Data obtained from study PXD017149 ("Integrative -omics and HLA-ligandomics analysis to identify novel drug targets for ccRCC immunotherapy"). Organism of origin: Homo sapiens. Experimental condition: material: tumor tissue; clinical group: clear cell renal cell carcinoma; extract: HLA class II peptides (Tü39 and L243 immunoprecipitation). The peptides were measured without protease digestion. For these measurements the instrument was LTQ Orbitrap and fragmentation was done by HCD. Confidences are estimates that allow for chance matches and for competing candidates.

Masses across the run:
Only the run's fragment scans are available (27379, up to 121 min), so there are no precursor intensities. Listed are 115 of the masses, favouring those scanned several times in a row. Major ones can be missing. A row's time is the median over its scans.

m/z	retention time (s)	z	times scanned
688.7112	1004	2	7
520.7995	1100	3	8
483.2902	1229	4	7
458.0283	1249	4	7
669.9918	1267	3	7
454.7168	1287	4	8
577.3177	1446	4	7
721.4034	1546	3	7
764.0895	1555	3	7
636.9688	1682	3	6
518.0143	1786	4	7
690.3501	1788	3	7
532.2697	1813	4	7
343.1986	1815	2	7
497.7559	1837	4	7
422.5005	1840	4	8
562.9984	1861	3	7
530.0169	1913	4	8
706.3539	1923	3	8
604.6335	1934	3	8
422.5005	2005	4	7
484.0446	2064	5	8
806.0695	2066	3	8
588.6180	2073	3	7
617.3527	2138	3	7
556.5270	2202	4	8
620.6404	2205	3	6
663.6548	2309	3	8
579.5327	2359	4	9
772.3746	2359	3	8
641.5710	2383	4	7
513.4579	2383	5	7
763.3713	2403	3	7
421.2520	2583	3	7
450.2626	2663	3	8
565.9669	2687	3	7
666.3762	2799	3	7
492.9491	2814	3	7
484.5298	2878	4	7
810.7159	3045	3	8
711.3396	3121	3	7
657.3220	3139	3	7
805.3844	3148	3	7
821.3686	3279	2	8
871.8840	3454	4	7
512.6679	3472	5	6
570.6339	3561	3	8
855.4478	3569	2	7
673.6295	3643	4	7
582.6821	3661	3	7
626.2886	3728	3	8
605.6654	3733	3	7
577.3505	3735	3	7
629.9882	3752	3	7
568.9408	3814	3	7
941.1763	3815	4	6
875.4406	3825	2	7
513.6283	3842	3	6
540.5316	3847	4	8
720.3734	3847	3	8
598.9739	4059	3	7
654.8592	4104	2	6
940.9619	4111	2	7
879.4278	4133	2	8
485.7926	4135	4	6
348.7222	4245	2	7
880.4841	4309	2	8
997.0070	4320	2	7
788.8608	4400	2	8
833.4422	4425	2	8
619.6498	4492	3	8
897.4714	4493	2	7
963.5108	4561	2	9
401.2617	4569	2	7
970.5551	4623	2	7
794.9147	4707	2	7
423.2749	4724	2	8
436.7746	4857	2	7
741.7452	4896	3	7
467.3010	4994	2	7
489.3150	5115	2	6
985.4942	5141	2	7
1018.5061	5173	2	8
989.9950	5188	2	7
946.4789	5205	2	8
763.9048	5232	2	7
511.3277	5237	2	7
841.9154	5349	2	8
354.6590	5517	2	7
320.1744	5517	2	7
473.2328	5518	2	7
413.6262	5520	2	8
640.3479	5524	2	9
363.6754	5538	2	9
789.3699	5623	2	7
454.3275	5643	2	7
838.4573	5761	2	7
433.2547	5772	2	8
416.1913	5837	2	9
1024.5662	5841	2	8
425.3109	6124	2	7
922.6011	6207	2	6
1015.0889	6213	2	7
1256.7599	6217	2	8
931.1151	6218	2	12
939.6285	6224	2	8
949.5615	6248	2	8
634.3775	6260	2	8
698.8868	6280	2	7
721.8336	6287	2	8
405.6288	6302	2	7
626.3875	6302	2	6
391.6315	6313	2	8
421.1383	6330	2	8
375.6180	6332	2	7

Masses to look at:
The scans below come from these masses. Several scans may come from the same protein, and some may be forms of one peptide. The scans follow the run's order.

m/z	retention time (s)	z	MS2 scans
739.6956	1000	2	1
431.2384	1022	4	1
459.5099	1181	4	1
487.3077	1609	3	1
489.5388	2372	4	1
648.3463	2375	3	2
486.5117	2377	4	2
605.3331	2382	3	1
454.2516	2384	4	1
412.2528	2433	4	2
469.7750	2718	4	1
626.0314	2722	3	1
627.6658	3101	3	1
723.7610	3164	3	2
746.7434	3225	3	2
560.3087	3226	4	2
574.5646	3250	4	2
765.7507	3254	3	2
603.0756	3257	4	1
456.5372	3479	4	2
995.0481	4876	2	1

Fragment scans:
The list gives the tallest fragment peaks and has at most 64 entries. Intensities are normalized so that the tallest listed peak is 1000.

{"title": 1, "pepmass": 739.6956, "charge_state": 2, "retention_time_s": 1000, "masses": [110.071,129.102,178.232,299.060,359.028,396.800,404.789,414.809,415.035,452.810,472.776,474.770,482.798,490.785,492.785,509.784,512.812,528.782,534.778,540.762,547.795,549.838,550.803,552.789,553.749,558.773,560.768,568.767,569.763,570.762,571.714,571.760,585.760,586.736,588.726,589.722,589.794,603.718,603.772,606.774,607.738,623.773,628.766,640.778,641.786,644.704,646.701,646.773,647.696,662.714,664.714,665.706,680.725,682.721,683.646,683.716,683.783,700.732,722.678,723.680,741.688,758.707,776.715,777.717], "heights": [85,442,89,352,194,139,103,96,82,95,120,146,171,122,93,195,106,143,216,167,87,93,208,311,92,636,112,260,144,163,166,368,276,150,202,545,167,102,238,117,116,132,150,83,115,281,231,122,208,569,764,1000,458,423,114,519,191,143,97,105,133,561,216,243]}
Putative peptide: not identified

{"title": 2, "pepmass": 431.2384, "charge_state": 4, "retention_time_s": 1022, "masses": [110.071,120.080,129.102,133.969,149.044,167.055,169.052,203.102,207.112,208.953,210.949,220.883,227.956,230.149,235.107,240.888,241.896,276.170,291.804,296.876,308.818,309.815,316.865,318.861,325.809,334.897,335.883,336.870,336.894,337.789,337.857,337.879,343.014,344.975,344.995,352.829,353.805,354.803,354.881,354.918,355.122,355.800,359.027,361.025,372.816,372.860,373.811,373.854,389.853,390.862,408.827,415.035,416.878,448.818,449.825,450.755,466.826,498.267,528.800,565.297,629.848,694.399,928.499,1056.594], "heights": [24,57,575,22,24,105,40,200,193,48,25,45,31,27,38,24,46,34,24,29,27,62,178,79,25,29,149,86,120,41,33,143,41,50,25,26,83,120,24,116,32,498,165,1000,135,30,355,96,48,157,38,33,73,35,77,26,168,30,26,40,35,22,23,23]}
Putative peptide: TKSFSGKKGHVSFKPS
Match probability: 0.90
Fragment matches: immonium H at 110.071; immonium F at 120.080; y2 at 203.102; b2 at 230.149; y14+++ at 498.267; y5 at 565.297; y12++ at 629.848

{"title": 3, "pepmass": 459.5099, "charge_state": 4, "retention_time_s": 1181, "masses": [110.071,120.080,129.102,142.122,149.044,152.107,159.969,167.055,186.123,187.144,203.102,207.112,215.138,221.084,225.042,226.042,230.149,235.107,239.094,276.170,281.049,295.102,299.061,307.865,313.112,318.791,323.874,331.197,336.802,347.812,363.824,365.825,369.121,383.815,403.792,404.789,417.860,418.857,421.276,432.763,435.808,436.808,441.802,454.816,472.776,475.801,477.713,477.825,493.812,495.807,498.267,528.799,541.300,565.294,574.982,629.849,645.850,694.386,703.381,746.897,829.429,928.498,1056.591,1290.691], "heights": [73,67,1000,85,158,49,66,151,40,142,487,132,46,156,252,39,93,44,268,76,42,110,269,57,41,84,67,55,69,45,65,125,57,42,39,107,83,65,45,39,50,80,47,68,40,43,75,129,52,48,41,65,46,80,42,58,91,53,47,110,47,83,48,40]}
Relative to scan 2, this peptide measures about 113.09 Da heavier. The peaks in common include that scan's y2, y5, y12++ and y14+++.
Putative peptide: LTKSFSGKKGHVSFKPS
Match probability: 0.90
Fragment matches: immonium H at 110.071; immonium F at 120.080; a2 at 187.144; y2 at 203.102; b2 at 215.138; y3 at 331.197; y14+++ at 498.267; y5 at 565.294; y12++ at 629.849; y13++ at 703.381; y14++ at 746.897

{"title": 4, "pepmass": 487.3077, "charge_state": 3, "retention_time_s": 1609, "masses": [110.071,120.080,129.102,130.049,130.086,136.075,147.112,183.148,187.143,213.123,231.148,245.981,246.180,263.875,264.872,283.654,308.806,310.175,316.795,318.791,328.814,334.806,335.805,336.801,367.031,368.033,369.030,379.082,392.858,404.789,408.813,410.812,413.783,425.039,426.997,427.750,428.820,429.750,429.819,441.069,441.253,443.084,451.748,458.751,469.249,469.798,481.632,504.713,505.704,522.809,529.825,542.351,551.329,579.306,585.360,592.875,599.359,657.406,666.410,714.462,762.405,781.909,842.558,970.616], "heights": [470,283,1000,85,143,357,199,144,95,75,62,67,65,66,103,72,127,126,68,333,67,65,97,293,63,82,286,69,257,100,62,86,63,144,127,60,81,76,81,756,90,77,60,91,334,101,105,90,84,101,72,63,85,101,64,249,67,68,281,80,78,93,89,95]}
Putative peptide: KFTLQKARQIVK
Match probability: 0.99
Fragment matches: immonium F at 120.080; y1-H2O at 129.102; y1-NH3 at 130.086; y1 at 147.112; y2 at 246.180; precursor-NH3+++ at 481.632; y9++ at 542.351; b9++ at 551.329; y10++ at 592.875; b10-NH3++ at 599.359; b11++ at 657.406; y11++ at 666.410; y6 at 714.462; y7 at 842.558; y8 at 970.616

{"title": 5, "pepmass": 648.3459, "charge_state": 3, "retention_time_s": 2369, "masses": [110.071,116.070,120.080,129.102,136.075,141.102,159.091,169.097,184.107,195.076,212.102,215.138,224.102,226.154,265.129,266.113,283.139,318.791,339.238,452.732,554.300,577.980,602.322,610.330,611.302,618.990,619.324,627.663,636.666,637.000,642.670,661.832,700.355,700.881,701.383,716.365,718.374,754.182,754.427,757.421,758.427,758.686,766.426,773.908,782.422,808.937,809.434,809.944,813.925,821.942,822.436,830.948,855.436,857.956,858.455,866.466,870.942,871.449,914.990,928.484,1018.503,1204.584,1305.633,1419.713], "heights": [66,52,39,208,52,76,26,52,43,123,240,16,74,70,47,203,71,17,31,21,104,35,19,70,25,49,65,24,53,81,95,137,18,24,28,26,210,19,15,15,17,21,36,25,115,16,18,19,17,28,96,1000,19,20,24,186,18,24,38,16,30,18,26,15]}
Putative peptide: NPAPKITWYRNGQRLE
Match probability: 0.99
Fragment matches: immonium Y at 136.075; internal PA-CO at 141.102; immonium W at 159.091; internal PA at 169.097; a2 at 184.107; b2-NH3 at 195.076; b2 at 212.102; internal IT at 215.138; internal PK at 226.154; b3-H2O at 265.129; b3-NH3 at 266.113; b3 at 283.139; internal PKI at 339.238; y13+++ at 554.300; y14+++ at 577.980; y5 at 602.322; y15+++ at 610.330; y9++ at 611.302; precursor-NH3+++ at 642.670; y10++ at 661.832; y6 at 716.365; y11++ at 718.374; y12-NH3++ at 773.908; y12++ at 782.422; y13-H2O++ at 821.942; y13-NH3++ at 822.436; y13++ at 830.948; y7-NH3 at 855.436; y14-NH3++ at 857.956; y14-NH3++ isotope at 858.455; y14++ at 866.466; y15++ at 914.990; y8-NH3 at 1018.503; y9-NH3 at 1204.584; y10-NH3 at 1305.633

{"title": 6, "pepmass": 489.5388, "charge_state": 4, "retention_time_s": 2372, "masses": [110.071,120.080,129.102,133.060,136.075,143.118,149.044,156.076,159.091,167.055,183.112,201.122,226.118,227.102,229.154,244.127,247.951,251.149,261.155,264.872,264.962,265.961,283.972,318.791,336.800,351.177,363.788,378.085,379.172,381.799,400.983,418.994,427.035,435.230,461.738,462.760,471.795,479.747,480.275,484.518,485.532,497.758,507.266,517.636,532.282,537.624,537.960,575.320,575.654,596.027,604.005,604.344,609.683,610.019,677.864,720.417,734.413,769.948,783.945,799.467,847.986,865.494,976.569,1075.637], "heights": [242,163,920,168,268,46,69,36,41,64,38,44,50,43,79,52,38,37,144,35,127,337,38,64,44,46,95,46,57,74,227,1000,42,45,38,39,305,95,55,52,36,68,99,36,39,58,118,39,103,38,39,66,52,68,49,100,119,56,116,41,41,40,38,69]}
Putative peptide: KPSGHLFFRKLGNLVKN
Match probability: 0.90
Fragment matches: immonium H at 110.071; immonium F at 120.080; y1 at 133.060; y2-NH3 at 244.127; y2 at 261.155; b5 at 507.266; y16+++ at 609.683; y16+++ isotope at 610.019; b15++ at 847.986; y15++ at 865.494

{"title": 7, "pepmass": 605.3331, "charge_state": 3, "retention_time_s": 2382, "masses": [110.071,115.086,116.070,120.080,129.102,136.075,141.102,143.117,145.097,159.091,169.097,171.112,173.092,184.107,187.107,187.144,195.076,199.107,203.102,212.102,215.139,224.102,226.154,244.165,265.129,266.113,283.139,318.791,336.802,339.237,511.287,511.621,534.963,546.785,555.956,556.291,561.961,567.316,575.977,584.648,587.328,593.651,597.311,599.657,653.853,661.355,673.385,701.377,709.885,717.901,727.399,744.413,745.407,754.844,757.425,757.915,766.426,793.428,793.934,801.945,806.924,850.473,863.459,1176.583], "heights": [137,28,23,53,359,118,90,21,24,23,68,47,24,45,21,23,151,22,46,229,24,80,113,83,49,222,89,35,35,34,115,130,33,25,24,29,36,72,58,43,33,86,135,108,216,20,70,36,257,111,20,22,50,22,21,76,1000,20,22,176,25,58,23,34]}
Relative to scan 5, this peptide measures about 129.04 Da lighter. Shared peaks include that scan's b2 and b3. Moved by the same mass, divided by the ion's charge: scan 5's y6 to 587.328 (y5 here), y9++ to 546.785 (y8++ here), y10++ to 597.311 (y9++ here), y11++ to 653.853 (y10++ here), y12++ to 717.901 (y11++ here).
Putative peptide: NPAPKITWYRNGQRL
Match probability: 0.99
Fragment matches: immonium Y at 136.075; internal PA-CO at 141.102; immonium W at 159.091; internal PA at 169.097; a2 at 184.107; internal IT-CO at 187.144; b2-NH3 at 195.076; b2 at 212.102; internal IT at 215.139; internal PK at 226.154; b3-H2O at 265.129; b3-NH3 at 266.113; b3 at 283.139; internal PKI at 339.237; y12+++ at 511.287; y12+++ isotope at 511.621; y13+++ at 534.963; y8++ at 546.785; y14+++ at 567.316; y5 at 587.328; y9++ at 597.311; precursor-NH3+++ at 599.657; y10++ at 653.853; y11++ at 717.901; y12-H2O++ at 757.425; y12-NH3++ at 757.915; y12++ at 766.426; y13-NH3++ at 793.428; y13-NH3++ isotope at 793.934; y13++ at 801.945; y14++ at 850.473; y9-NH3 at 1176.583

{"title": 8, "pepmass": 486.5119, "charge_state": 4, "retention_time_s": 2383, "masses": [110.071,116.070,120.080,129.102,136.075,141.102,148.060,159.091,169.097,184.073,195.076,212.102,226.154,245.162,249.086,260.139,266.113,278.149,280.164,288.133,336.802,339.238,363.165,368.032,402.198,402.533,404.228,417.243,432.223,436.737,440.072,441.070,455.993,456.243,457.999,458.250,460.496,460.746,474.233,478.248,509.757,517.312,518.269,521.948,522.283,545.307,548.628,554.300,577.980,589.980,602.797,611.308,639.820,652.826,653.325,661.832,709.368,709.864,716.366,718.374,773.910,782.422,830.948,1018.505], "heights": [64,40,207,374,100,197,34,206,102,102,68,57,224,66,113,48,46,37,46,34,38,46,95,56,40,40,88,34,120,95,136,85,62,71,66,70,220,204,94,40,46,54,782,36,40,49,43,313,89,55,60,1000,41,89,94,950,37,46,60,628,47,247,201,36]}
The same neutral mass as scan 5, at another charge and at about the same time. Shared peaks include scan 5's y6, y9++, y10++, y11++, y12++, y13++, y13+++ and y14+++.
Putative peptide: NPAPKITWYRNGQRLE
Match probability: 0.99
Fragment matches: immonium Y at 136.075; internal PA-CO at 141.102; y1 at 148.060; immonium W at 159.091; internal PA at 169.097; b2-NH3 at 195.076; b2 at 212.102; internal PK at 226.154; internal TW-CO at 260.139; b3-NH3 at 266.113; internal TW at 288.133; internal PKI at 339.238; b4-NH3 at 363.165; y3 at 417.243; y7++ at 436.737; y15++++ at 457.999; y15++++ isotope at 458.250; y8-NH3++ at 509.757; y8++ at 518.269; y12+++ at 521.948; y12+++ isotope at 522.283; y4 at 545.307; y13+++ at 554.300; y14+++ at 577.980; y9-NH3++ at 602.797; y9++ at 611.308; y10-H2O++ at 652.826; y10-NH3++ at 653.325; y10++ at 661.832; y11-H2O++ at 709.368; y11-NH3++ at 709.864; y6 at 716.366; y11++ at 718.374; y12-NH3++ at 773.910; y12++ at 782.422; y13++ at 830.948; y8-NH3 at 1018.505

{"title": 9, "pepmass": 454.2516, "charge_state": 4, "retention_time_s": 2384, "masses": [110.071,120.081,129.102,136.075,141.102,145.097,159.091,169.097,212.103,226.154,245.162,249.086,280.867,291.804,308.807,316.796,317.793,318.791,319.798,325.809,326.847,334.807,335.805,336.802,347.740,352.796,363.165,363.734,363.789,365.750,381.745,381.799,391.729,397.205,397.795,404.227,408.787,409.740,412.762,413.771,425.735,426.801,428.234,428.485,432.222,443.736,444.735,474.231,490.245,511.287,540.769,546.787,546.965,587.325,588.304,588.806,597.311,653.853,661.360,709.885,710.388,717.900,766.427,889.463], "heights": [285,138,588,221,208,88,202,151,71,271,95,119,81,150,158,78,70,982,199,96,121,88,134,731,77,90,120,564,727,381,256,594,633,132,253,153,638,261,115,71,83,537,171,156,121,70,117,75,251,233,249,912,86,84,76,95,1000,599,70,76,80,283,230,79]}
The same neutral mass as scan 7, at another charge and at about the same time. Recurring here: scan 7's b2, y5, y8++, y9++, y10++, y11++, y12++ and y12+++.
Putative peptide: NPAPKITWYRNGQRL
Match probability: 0.99
Fragment matches: immonium Y at 136.075; immonium W at 159.091; b2 at 212.103; b4-NH3 at 363.165; y12+++ at 511.287; y8++ at 546.787; y5 at 587.325; y9-H2O++ at 588.304; y9-H2O++ isotope at 588.806; y9++ at 597.311; y10++ at 653.853; y11++ at 717.900; y12++ at 766.427; y7-NH3 at 889.463

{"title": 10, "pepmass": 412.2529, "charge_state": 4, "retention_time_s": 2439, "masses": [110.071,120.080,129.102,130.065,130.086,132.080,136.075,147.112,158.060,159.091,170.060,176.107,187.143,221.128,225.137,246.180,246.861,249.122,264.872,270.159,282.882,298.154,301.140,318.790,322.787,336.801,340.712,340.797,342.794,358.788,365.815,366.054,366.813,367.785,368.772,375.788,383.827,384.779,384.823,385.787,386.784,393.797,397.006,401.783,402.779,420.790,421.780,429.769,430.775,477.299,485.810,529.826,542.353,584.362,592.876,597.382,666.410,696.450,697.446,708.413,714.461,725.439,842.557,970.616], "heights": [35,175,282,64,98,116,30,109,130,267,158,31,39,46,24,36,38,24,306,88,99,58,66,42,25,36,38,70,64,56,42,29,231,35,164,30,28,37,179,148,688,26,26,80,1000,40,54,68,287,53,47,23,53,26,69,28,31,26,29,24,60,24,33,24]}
Relative to scan 4, the neutral mass is about 186.08 Da heavier. The peaks in common include scan 4's y1, y2, y6, y7, y8, y9++, y10++ and y11++.
Putative peptide: WKFTLQKARQIVK
Match probability: 0.99
Fragment matches: immonium F at 120.080; y1-H2O at 129.102; y1-NH3 at 130.086; y1 at 147.112; immonium W at 159.091; y2 at 246.180; b2-NH3 at 298.154; y7++ at 421.780; y8-NH3++ at 477.299; y8++ at 485.810; y9++ at 542.353; y10-NH3++ at 584.362; y10++ at 592.876; y11++ at 666.410; y6 at 714.461; y7 at 842.557; y8 at 970.616

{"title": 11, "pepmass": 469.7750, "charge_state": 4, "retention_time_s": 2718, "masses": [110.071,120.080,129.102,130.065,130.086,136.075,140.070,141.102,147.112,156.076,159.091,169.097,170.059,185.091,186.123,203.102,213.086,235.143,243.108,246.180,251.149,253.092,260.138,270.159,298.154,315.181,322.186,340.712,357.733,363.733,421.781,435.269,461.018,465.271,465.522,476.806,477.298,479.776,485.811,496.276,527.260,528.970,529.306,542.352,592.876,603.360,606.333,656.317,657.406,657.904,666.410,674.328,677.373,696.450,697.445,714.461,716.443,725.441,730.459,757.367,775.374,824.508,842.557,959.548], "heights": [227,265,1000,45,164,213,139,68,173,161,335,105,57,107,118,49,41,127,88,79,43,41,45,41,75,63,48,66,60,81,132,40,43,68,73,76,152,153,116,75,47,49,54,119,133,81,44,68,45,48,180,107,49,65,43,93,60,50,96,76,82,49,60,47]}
Compared with scan 10, the neutral mass is about 230.09 Da heavier. Recurring here: that scan's y2, y6, y7, y7++, y8++, y9++, y10++ and y11++.
Putative peptide: ETWKFTLQKARQIVK
Match probability: 0.99
Fragment matches: immonium F at 120.080; y1-H2O at 129.102; y1-NH3 at 130.086; y1 at 147.112; immonium W at 159.091; a2 at 203.102; b2-H2O at 213.086; y2 at 246.180; internal WK at 315.181; y6++ at 357.733; y7++ at 421.781; precursor-H2O++++ at 465.271; precursor-NH3++++ at 465.522; y8-NH3++ at 477.298; y8++ at 485.811; b4-H2O at 527.260; y9++ at 542.352; y10++ at 592.876; y11-H2O++ at 657.406; y11-NH3++ at 657.904; y11++ at 666.410; b5-H2O at 674.328; y6 at 714.461; y12++ at 730.459; b6-H2O at 775.374; y7 at 842.557

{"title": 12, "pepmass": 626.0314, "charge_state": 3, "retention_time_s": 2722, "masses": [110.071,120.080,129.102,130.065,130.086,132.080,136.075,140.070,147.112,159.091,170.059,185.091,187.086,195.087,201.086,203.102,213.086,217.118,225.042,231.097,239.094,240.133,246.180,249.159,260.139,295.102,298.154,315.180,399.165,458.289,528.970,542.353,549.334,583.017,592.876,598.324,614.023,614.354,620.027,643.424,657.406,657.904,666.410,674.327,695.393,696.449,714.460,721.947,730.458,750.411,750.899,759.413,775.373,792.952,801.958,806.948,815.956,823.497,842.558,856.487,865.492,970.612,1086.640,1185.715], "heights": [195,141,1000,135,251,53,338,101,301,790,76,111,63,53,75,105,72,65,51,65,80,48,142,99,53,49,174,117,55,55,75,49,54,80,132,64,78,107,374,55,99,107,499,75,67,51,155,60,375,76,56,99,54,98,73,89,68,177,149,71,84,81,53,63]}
The same neutral mass as scan 11, in a different charge state and at about the same time. Recurring here: scan 11's y1, y2, y6, y7, y9++, y10++, y11++ and y12++.
Putative peptide: ETWKFTLQKARQIVK
Match probability: 0.99
Fragment matches: immonium F at 120.080; y1-H2O at 129.102; y1-NH3 at 130.086; y1 at 147.112; immonium W at 159.091; a2 at 203.102; b2-H2O at 213.086; b2 at 231.097; y2 at 246.180; internal WK at 315.180; b3-H2O at 399.165; y9++ at 542.353; y13+++ at 549.334; y14+++ at 583.017; y10++ at 592.876; precursor-H2O+++ at 620.027; y5 at 643.424; y11-H2O++ at 657.406; y11-H2O++ isotope at 657.904; y11++ at 666.410; b5-H2O at 674.327; y6 at 714.460; y12-NH3++ at 721.947; y12++ at 730.458; b12-H2O++ at 750.411; b12-NH3++ at 750.899; b12++ at 759.413; b6-H2O at 775.373; b13-H2O++ at 806.948; b13++ at 815.956; y13++ at 823.497; y7 at 842.558; b14-H2O++ at 856.487; b14++ at 865.492; y8 at 970.612

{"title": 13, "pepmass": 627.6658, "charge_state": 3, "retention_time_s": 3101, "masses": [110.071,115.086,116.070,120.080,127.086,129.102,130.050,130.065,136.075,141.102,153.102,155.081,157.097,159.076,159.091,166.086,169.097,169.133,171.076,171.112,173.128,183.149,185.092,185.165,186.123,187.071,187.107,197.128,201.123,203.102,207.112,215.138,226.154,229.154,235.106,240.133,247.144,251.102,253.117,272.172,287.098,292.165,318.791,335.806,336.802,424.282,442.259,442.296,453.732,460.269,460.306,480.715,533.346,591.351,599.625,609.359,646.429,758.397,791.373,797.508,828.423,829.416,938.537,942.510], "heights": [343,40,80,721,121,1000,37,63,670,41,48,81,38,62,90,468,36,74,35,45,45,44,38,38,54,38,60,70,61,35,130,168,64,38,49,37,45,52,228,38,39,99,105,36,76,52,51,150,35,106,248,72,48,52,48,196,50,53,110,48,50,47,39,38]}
Putative peptide: YKKLIEYYKNGDLSF
Match probability: 0.99
Fragment matches: immonium F at 120.080; immonium Y at 136.075; y1 at 166.086; y2-H2O at 235.106; y2 at 253.117; internal NGD at 287.098; b2 at 292.165; b4 at 533.346; b5 at 646.429; b12++ at 758.397; b7 at 938.537

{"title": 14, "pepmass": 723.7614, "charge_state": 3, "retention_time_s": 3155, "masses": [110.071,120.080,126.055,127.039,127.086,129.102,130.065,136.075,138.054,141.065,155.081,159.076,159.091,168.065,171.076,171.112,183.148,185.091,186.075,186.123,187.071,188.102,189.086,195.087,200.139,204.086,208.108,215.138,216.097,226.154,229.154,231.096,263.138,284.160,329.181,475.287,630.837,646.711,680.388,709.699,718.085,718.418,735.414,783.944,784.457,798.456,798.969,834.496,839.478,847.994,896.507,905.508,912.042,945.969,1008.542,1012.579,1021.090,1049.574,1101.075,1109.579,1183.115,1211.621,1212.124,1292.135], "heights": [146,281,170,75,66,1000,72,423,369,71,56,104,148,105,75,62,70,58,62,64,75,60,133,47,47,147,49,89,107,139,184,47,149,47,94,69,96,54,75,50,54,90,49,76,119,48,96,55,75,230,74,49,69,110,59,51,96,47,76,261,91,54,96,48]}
Putative peptide: KPSGHLFFRKLGNLVKNTL
Match probability: 0.90
Fragment matches: immonium H at 110.071; immonium F at 120.080; y2-H2O at 215.138; b2 at 226.154; y3-H2O at 329.181; y4 at 475.287; precursor-NH3+++ at 718.085; precursor-NH3+++ isotope at 718.418; y7-NH3 at 784.457; b14++ at 798.456; b15-NH3++ at 839.478; b15++ at 847.994; b16++ at 912.042; y18-NH3++ at 1012.579; y18++ at 1021.090

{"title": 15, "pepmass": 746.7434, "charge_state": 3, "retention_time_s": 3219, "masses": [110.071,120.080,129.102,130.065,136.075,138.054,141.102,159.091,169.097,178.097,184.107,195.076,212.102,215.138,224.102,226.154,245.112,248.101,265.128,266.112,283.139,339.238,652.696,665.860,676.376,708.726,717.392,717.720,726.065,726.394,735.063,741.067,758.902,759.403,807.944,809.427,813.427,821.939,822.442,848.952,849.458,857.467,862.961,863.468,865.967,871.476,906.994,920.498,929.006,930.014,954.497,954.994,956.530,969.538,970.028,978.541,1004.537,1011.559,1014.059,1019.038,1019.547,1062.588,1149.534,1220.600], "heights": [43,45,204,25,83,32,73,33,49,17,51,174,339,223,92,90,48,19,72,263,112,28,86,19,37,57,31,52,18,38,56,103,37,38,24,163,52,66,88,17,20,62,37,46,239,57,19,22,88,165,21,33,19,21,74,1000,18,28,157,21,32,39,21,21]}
Compared with scan 8, this peptide measures about 295.19 Da heavier. The peaks in common include that scan's b2. Shifted by that mass, divided by the ion's charge: that scan's y6 to 1011.559 (y9 here), y8++ to 665.860 (y11++ here), y9++ to 758.902 (y12++ here), y10++ to 809.427 (y13++ here), y11++ to 865.967 (y14++ here).
Putative peptide: NPAPKITWYRNGQRLEVPV
Match probability: 0.99
Fragment matches: immonium Y at 136.075; internal PA-CO at 141.102; immonium W at 159.091; internal PA at 169.097; a2 at 184.107; b2-NH3 at 195.076; b2 at 212.102; y2 at 215.138; internal PK at 226.154; b3-H2O at 265.128; b3-NH3 at 266.112; b3 at 283.139; internal PKI at 339.238; y16+++ at 652.696; y11++ at 665.860; y17+++ at 676.376; y18+++ at 708.726; precursor-NH3+++ at 741.067; y12++ at 758.902; y12++ isotope at 759.403; y13++ at 809.427; y14++ at 865.967; y15++ at 930.014; b16-NH3++ at 954.497; b16-NH3++ isotope at 954.994; y16-H2O++ at 969.538; y16-NH3++ at 970.028; y16++ at 978.541; y9 at 1011.559; y17++ at 1014.059; y18++ at 1062.588

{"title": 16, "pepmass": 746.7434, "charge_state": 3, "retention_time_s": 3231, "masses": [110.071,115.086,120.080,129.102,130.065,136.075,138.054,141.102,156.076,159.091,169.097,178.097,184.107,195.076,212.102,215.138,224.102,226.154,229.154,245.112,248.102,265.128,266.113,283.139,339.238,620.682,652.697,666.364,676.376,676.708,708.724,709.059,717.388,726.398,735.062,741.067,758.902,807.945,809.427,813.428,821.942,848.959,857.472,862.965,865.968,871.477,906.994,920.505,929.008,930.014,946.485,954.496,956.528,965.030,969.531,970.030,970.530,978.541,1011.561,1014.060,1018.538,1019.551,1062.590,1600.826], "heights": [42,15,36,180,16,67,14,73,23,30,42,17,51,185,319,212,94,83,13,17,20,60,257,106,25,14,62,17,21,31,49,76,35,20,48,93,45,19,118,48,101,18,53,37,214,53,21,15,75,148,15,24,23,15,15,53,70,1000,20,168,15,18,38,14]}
The same precursor as scan 15 and at about the same time. The peaks in common include that scan's y14++, y15++, y16++, y16+++, y17++, y17+++, y18++ and y18+++.
Putative peptide: NPAPKITWYRNGQRLEVPV
Match probability: 0.99
Fragment matches: immonium Y at 136.075; internal PA-CO at 141.102; immonium W at 159.091; internal PA at 169.097; a2 at 184.107; b2-NH3 at 195.076; b2 at 212.102; y2 at 215.138; internal PK at 226.154; b3-H2O at 265.128; b3-NH3 at 266.113; b3 at 283.139; internal PKI at 339.238; y16+++ at 652.697; y17+++ at 676.376; y17+++ isotope at 676.708; y18+++ at 708.724; y18+++ isotope at 709.059; precursor-NH3+++ at 741.067; y12++ at 758.902; y13++ at 809.427; y14++ at 865.968; y15++ at 930.014; b16-NH3++ at 954.496; y16-H2O++ at 969.531; y16-NH3++ at 970.030; y16-NH3++ isotope at 970.530; y16++ at 978.541; y9 at 1011.561; y17++ at 1014.060; y18++ at 1062.590; y13-NH3 at 1600.826

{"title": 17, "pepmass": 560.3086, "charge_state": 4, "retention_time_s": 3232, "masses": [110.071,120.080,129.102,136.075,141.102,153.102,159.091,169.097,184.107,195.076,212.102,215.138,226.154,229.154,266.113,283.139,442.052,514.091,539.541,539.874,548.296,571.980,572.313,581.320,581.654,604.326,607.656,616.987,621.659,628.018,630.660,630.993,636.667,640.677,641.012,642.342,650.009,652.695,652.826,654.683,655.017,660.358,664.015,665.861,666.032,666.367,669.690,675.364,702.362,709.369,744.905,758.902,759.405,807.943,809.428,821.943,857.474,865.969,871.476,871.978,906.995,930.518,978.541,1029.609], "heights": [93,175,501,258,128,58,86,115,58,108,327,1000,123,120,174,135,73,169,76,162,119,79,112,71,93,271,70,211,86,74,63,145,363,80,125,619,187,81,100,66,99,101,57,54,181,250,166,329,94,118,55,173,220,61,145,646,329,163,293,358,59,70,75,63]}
Same neutral mass as scan 15, at another charge and at about the same time. Shared peaks include that scan's b3, y2, y11++, y12++, y13++, y14++, y16++ and y16+++.
Putative peptide: NPAPKITWYRNGQRLEVPV
Match probability: 0.90
Fragment matches: immonium Y at 136.075; immonium W at 159.091; a2 at 184.107; b2-NH3 at 195.076; b2 at 212.102; y2 at 215.138; b3-NH3 at 266.113; b3 at 283.139; b16+++ at 642.342; y16+++ at 652.695; y11++ at 665.861; b17+++ at 675.364; y12++ at 758.902; y12++ isotope at 759.405; y13++ at 809.428; y14++ at 865.969; y16++ at 978.541

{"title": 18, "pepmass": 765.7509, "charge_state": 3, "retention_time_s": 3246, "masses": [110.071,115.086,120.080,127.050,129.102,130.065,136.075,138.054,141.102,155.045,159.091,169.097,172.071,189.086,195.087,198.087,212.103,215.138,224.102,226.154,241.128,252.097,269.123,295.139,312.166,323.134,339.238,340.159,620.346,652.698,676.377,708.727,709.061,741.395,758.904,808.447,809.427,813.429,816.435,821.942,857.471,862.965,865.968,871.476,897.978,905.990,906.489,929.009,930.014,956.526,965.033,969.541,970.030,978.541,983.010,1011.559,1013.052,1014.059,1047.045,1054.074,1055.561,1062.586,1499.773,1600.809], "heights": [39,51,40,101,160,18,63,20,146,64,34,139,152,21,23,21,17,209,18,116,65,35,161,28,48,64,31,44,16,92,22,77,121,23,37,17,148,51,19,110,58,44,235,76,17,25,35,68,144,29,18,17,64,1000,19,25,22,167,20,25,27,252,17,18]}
Relative to scan 15, the neutral mass is about 57.02 Da heavier. Shared peaks include scan 15's y13++, y14++, y15++, y16++, y17++, y17+++, y18++ and y18+++. Moved by the same mass: that scan's b2 to 269.123 (b3 here), b3 to 340.159 (b4 here).
Putative peptide: GNPAPKITWYRNGQRLEVPV
Match probability: 0.90
Fragment matches: immonium Y at 136.075; internal PA-CO at 141.102; b2-NH3 at 155.045; immonium W at 159.091; internal PA at 169.097; b2 at 172.071; internal NP at 212.103; y2 at 215.138; internal PK at 226.154; a3 at 241.128; b3-NH3 at 252.097; b3 at 269.123; a4 at 312.166; b4-NH3 at 323.134; internal PKI at 339.238; b4 at 340.159; y17+++ at 676.377; y18+++ at 708.727; y18+++ isotope at 709.061; y12++ at 758.904; y13++ at 809.427; y14++ at 865.968; y15++ at 930.014; y16-H2O++ at 969.541; y16-NH3++ at 970.030; y16++ at 978.541; b17-NH3++ at 983.010; y9 at 1011.559; y17++ at 1014.059; y18-NH3++ at 1054.074; y18++ at 1062.586; y12-NH3 at 1499.773; y13-NH3 at 1600.809

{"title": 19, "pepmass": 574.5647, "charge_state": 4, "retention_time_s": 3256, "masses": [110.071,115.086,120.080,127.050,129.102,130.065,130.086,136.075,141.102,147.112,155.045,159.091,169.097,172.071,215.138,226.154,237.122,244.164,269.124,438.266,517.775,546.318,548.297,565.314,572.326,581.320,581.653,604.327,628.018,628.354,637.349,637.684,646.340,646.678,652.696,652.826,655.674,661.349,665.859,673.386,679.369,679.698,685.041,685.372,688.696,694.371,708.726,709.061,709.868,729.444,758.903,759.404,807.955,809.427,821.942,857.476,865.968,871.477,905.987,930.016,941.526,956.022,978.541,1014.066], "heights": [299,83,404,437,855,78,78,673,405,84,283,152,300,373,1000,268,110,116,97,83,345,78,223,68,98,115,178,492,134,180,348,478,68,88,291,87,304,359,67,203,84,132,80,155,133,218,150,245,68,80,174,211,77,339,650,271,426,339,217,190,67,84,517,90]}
Same neutral mass as scan 18, at another charge and at about the same time. Recurring here: that scan's y2, y12++, y13++, y14++, y15++, y16++, y17++ and y18+++.
Putative peptide: GNPAPKITWYRNGQRLEVPV
Match probability: 0.99
Fragment matches: immonium Y at 136.075; b2-NH3 at 155.045; immonium W at 159.091; b2 at 172.071; y2 at 215.138; b3 at 269.124; y16+++ at 652.696; b17+++ at 661.349; y11++ at 665.859; b18+++ at 694.371; y18+++ at 708.726; y18+++ isotope at 709.061; y12++ at 758.903; y12++ isotope at 759.404; y13++ at 809.427; y14++ at 865.968; y15++ at 930.016; y16++ at 978.541; y17++ at 1014.066

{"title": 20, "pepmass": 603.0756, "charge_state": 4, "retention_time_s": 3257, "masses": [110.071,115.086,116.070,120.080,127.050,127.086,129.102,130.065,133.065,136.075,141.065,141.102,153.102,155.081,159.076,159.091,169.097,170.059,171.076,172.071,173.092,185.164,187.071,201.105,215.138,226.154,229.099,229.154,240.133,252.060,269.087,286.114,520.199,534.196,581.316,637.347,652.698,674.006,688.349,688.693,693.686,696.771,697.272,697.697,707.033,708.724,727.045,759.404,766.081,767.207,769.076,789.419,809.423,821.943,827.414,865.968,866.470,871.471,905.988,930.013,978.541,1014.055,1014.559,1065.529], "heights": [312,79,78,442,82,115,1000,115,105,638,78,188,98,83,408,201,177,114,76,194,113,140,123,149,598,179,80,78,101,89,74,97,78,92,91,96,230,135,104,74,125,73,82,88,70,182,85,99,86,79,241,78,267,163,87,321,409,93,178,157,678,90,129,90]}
Against scan 18, this peptide measures about 114.04 Da heavier. Shared peaks include that scan's y2, y13++, y14++, y15++, y16++, y17++ and y18+++. Shifted by that mass: that scan's b2 to 286.114 (b3 here).
Putative peptide: NGNPAPKITWYRNGQRLEVPV
Match probability: 0.90
Fragment matches: immonium Y at 136.075; immonium W at 159.091; b2 at 172.071; y2 at 215.138; b3-NH3 at 269.087; b3 at 286.114; y16+++ at 652.698; y18+++ at 708.724; y13++ at 809.423; y14++ at 865.968; y14++ isotope at 866.470; y15++ at 930.013; y16++ at 978.541; y17++ at 1014.055; y17++ isotope at 1014.559

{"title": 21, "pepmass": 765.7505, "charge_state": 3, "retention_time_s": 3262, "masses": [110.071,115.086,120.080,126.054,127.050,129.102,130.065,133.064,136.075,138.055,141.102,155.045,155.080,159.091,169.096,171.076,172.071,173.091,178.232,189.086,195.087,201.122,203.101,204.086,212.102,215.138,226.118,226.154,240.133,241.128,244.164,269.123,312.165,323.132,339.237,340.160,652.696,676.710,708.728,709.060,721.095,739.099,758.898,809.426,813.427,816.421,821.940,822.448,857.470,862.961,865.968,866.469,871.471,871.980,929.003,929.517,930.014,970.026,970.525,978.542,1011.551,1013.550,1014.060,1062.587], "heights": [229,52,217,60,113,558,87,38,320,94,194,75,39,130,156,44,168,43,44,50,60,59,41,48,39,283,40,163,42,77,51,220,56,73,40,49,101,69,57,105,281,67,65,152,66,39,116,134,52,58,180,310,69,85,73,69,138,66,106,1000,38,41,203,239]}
Same neutral mass as scan 19, at another charge and at about the same time. Recurring here: scan 19's y2, y12++, y13++, y14++, y15++, y16++, y17++ and y18+++.
Putative peptide: GNPAPKITWYRNGQRLEVPV
Match probability: 0.90
Fragment matches: immonium Y at 136.075; internal PA-CO at 141.102; b2-NH3 at 155.045; immonium W at 159.091; internal PA at 169.096; b2 at 172.071; internal NP at 212.102; y2 at 215.138; internal PK at 226.154; a3 at 241.128; b3 at 269.123; a4 at 312.165; b4-NH3 at 323.132; internal PKI at 339.237; b4 at 340.160; y18+++ at 708.728; y18+++ isotope at 709.060; y12++ at 758.898; y13++ at 809.426; y14++ at 865.968; y14++ isotope at 866.469; y15++ at 930.014; y16-NH3++ at 970.026; y16-NH3++ isotope at 970.525; y16++ at 978.542; y9 at 1011.551; y17++ at 1014.060; y18++ at 1062.587

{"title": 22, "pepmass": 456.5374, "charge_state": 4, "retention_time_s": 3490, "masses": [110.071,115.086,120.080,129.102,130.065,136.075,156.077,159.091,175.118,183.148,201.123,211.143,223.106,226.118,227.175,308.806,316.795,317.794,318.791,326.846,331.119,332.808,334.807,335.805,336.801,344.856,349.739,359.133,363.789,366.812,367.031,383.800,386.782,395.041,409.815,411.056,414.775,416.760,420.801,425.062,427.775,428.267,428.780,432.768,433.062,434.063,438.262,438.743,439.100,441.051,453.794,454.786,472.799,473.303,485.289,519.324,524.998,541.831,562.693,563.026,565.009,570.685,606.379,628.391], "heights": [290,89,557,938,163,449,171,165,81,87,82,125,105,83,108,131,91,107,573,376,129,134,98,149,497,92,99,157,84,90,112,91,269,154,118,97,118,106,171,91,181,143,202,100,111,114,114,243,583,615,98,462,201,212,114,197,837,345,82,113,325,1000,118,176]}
Putative peptide: LPRVFKLFRALGLRH
Match probability: 0.90
Fragment matches: immonium H at 110.071; immonium F at 120.080; y1 at 156.077; b3-H2O++ at 175.118; a2 at 183.148; b2 at 211.143; y14++++ at 428.267; y8++ at 485.289; y9++ at 541.831; y14+++ at 570.685; b10-NH3++ at 606.379; internal PRVFK at 628.391

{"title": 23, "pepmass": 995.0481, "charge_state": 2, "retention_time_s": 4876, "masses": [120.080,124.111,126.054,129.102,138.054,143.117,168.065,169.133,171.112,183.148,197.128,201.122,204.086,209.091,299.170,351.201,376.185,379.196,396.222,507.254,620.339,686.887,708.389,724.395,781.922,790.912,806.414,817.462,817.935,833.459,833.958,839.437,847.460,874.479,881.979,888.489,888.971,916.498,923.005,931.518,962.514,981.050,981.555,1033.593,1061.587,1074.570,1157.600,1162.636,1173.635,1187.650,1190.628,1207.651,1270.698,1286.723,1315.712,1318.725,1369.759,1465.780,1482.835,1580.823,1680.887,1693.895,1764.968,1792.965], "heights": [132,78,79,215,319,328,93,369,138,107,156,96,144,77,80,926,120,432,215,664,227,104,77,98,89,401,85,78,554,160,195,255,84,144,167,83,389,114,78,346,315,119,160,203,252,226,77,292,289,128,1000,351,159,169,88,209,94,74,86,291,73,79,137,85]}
Putative peptide: no reliable match

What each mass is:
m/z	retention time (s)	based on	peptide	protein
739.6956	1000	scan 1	unknown	-
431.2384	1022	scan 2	TKSFSGKKGHVSFKPS	ITIH3
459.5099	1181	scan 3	LTKSFSGKKGHVSFKPS	ITIH3
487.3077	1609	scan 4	KFTLQKARQIVK	AOAH
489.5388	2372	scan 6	KPSGHLFFRKLGNLVKN	BROX
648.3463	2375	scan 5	NPAPKITWYRNGQRLE	BCAM
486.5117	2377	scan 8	NPAPKITWYRNGQRLE	BCAM
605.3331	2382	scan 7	NPAPKITWYRNGQRL	BCAM
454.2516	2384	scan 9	NPAPKITWYRNGQRL	BCAM
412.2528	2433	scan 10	WKFTLQKARQIVK	AOAH
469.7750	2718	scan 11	ETWKFTLQKARQIVK	AOAH
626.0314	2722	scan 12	ETWKFTLQKARQIVK	AOAH
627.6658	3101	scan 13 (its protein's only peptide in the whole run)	YKKLIEYYKNGDLSF	GNPDA1 (rests on one peptide)
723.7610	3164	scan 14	KPSGHLFFRKLGNLVKNTL	BROX
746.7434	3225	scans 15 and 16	NPAPKITWYRNGQRLEVPV	BCAM
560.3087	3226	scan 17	NPAPKITWYRNGQRLEVPV	BCAM
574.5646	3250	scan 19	GNPAPKITWYRNGQRLEVPV	BCAM
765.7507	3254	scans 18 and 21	GNPAPKITWYRNGQRLEVPV	BCAM
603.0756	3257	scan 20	NGNPAPKITWYRNGQRLEVPV	BCAM
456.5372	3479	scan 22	LPRVFKLFRALGLRH	CLCN7
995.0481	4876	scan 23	unknown	-

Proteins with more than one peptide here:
- Scans 2 and 3: 2 peptides of Inter-alpha-trypsin inhibitor heavy chain H3 (ITIH3, Q06033). These scans cover residues 213-229 of its 890 residues.
- Scans 4, 10, 11 and 12: 3 peptides of Acyloxyacyl hydrolase (AOAH, P28039). These scans cover residues 131-145 of its 575 residues.
- Scans 5, 7, 8, 9, 15, 16, 17, 18, 19, 20 and 21: 5 peptides of Basal cell adhesion molecule (BCAM, P50895). These scans cover residues 176-196 of its 628 residues.
- Scans 6 and 14: 2 peptides of BRO1 domain-containing protein BROX (BROX, Q5VW32). These scans cover residues 302-320 of its 411 residues.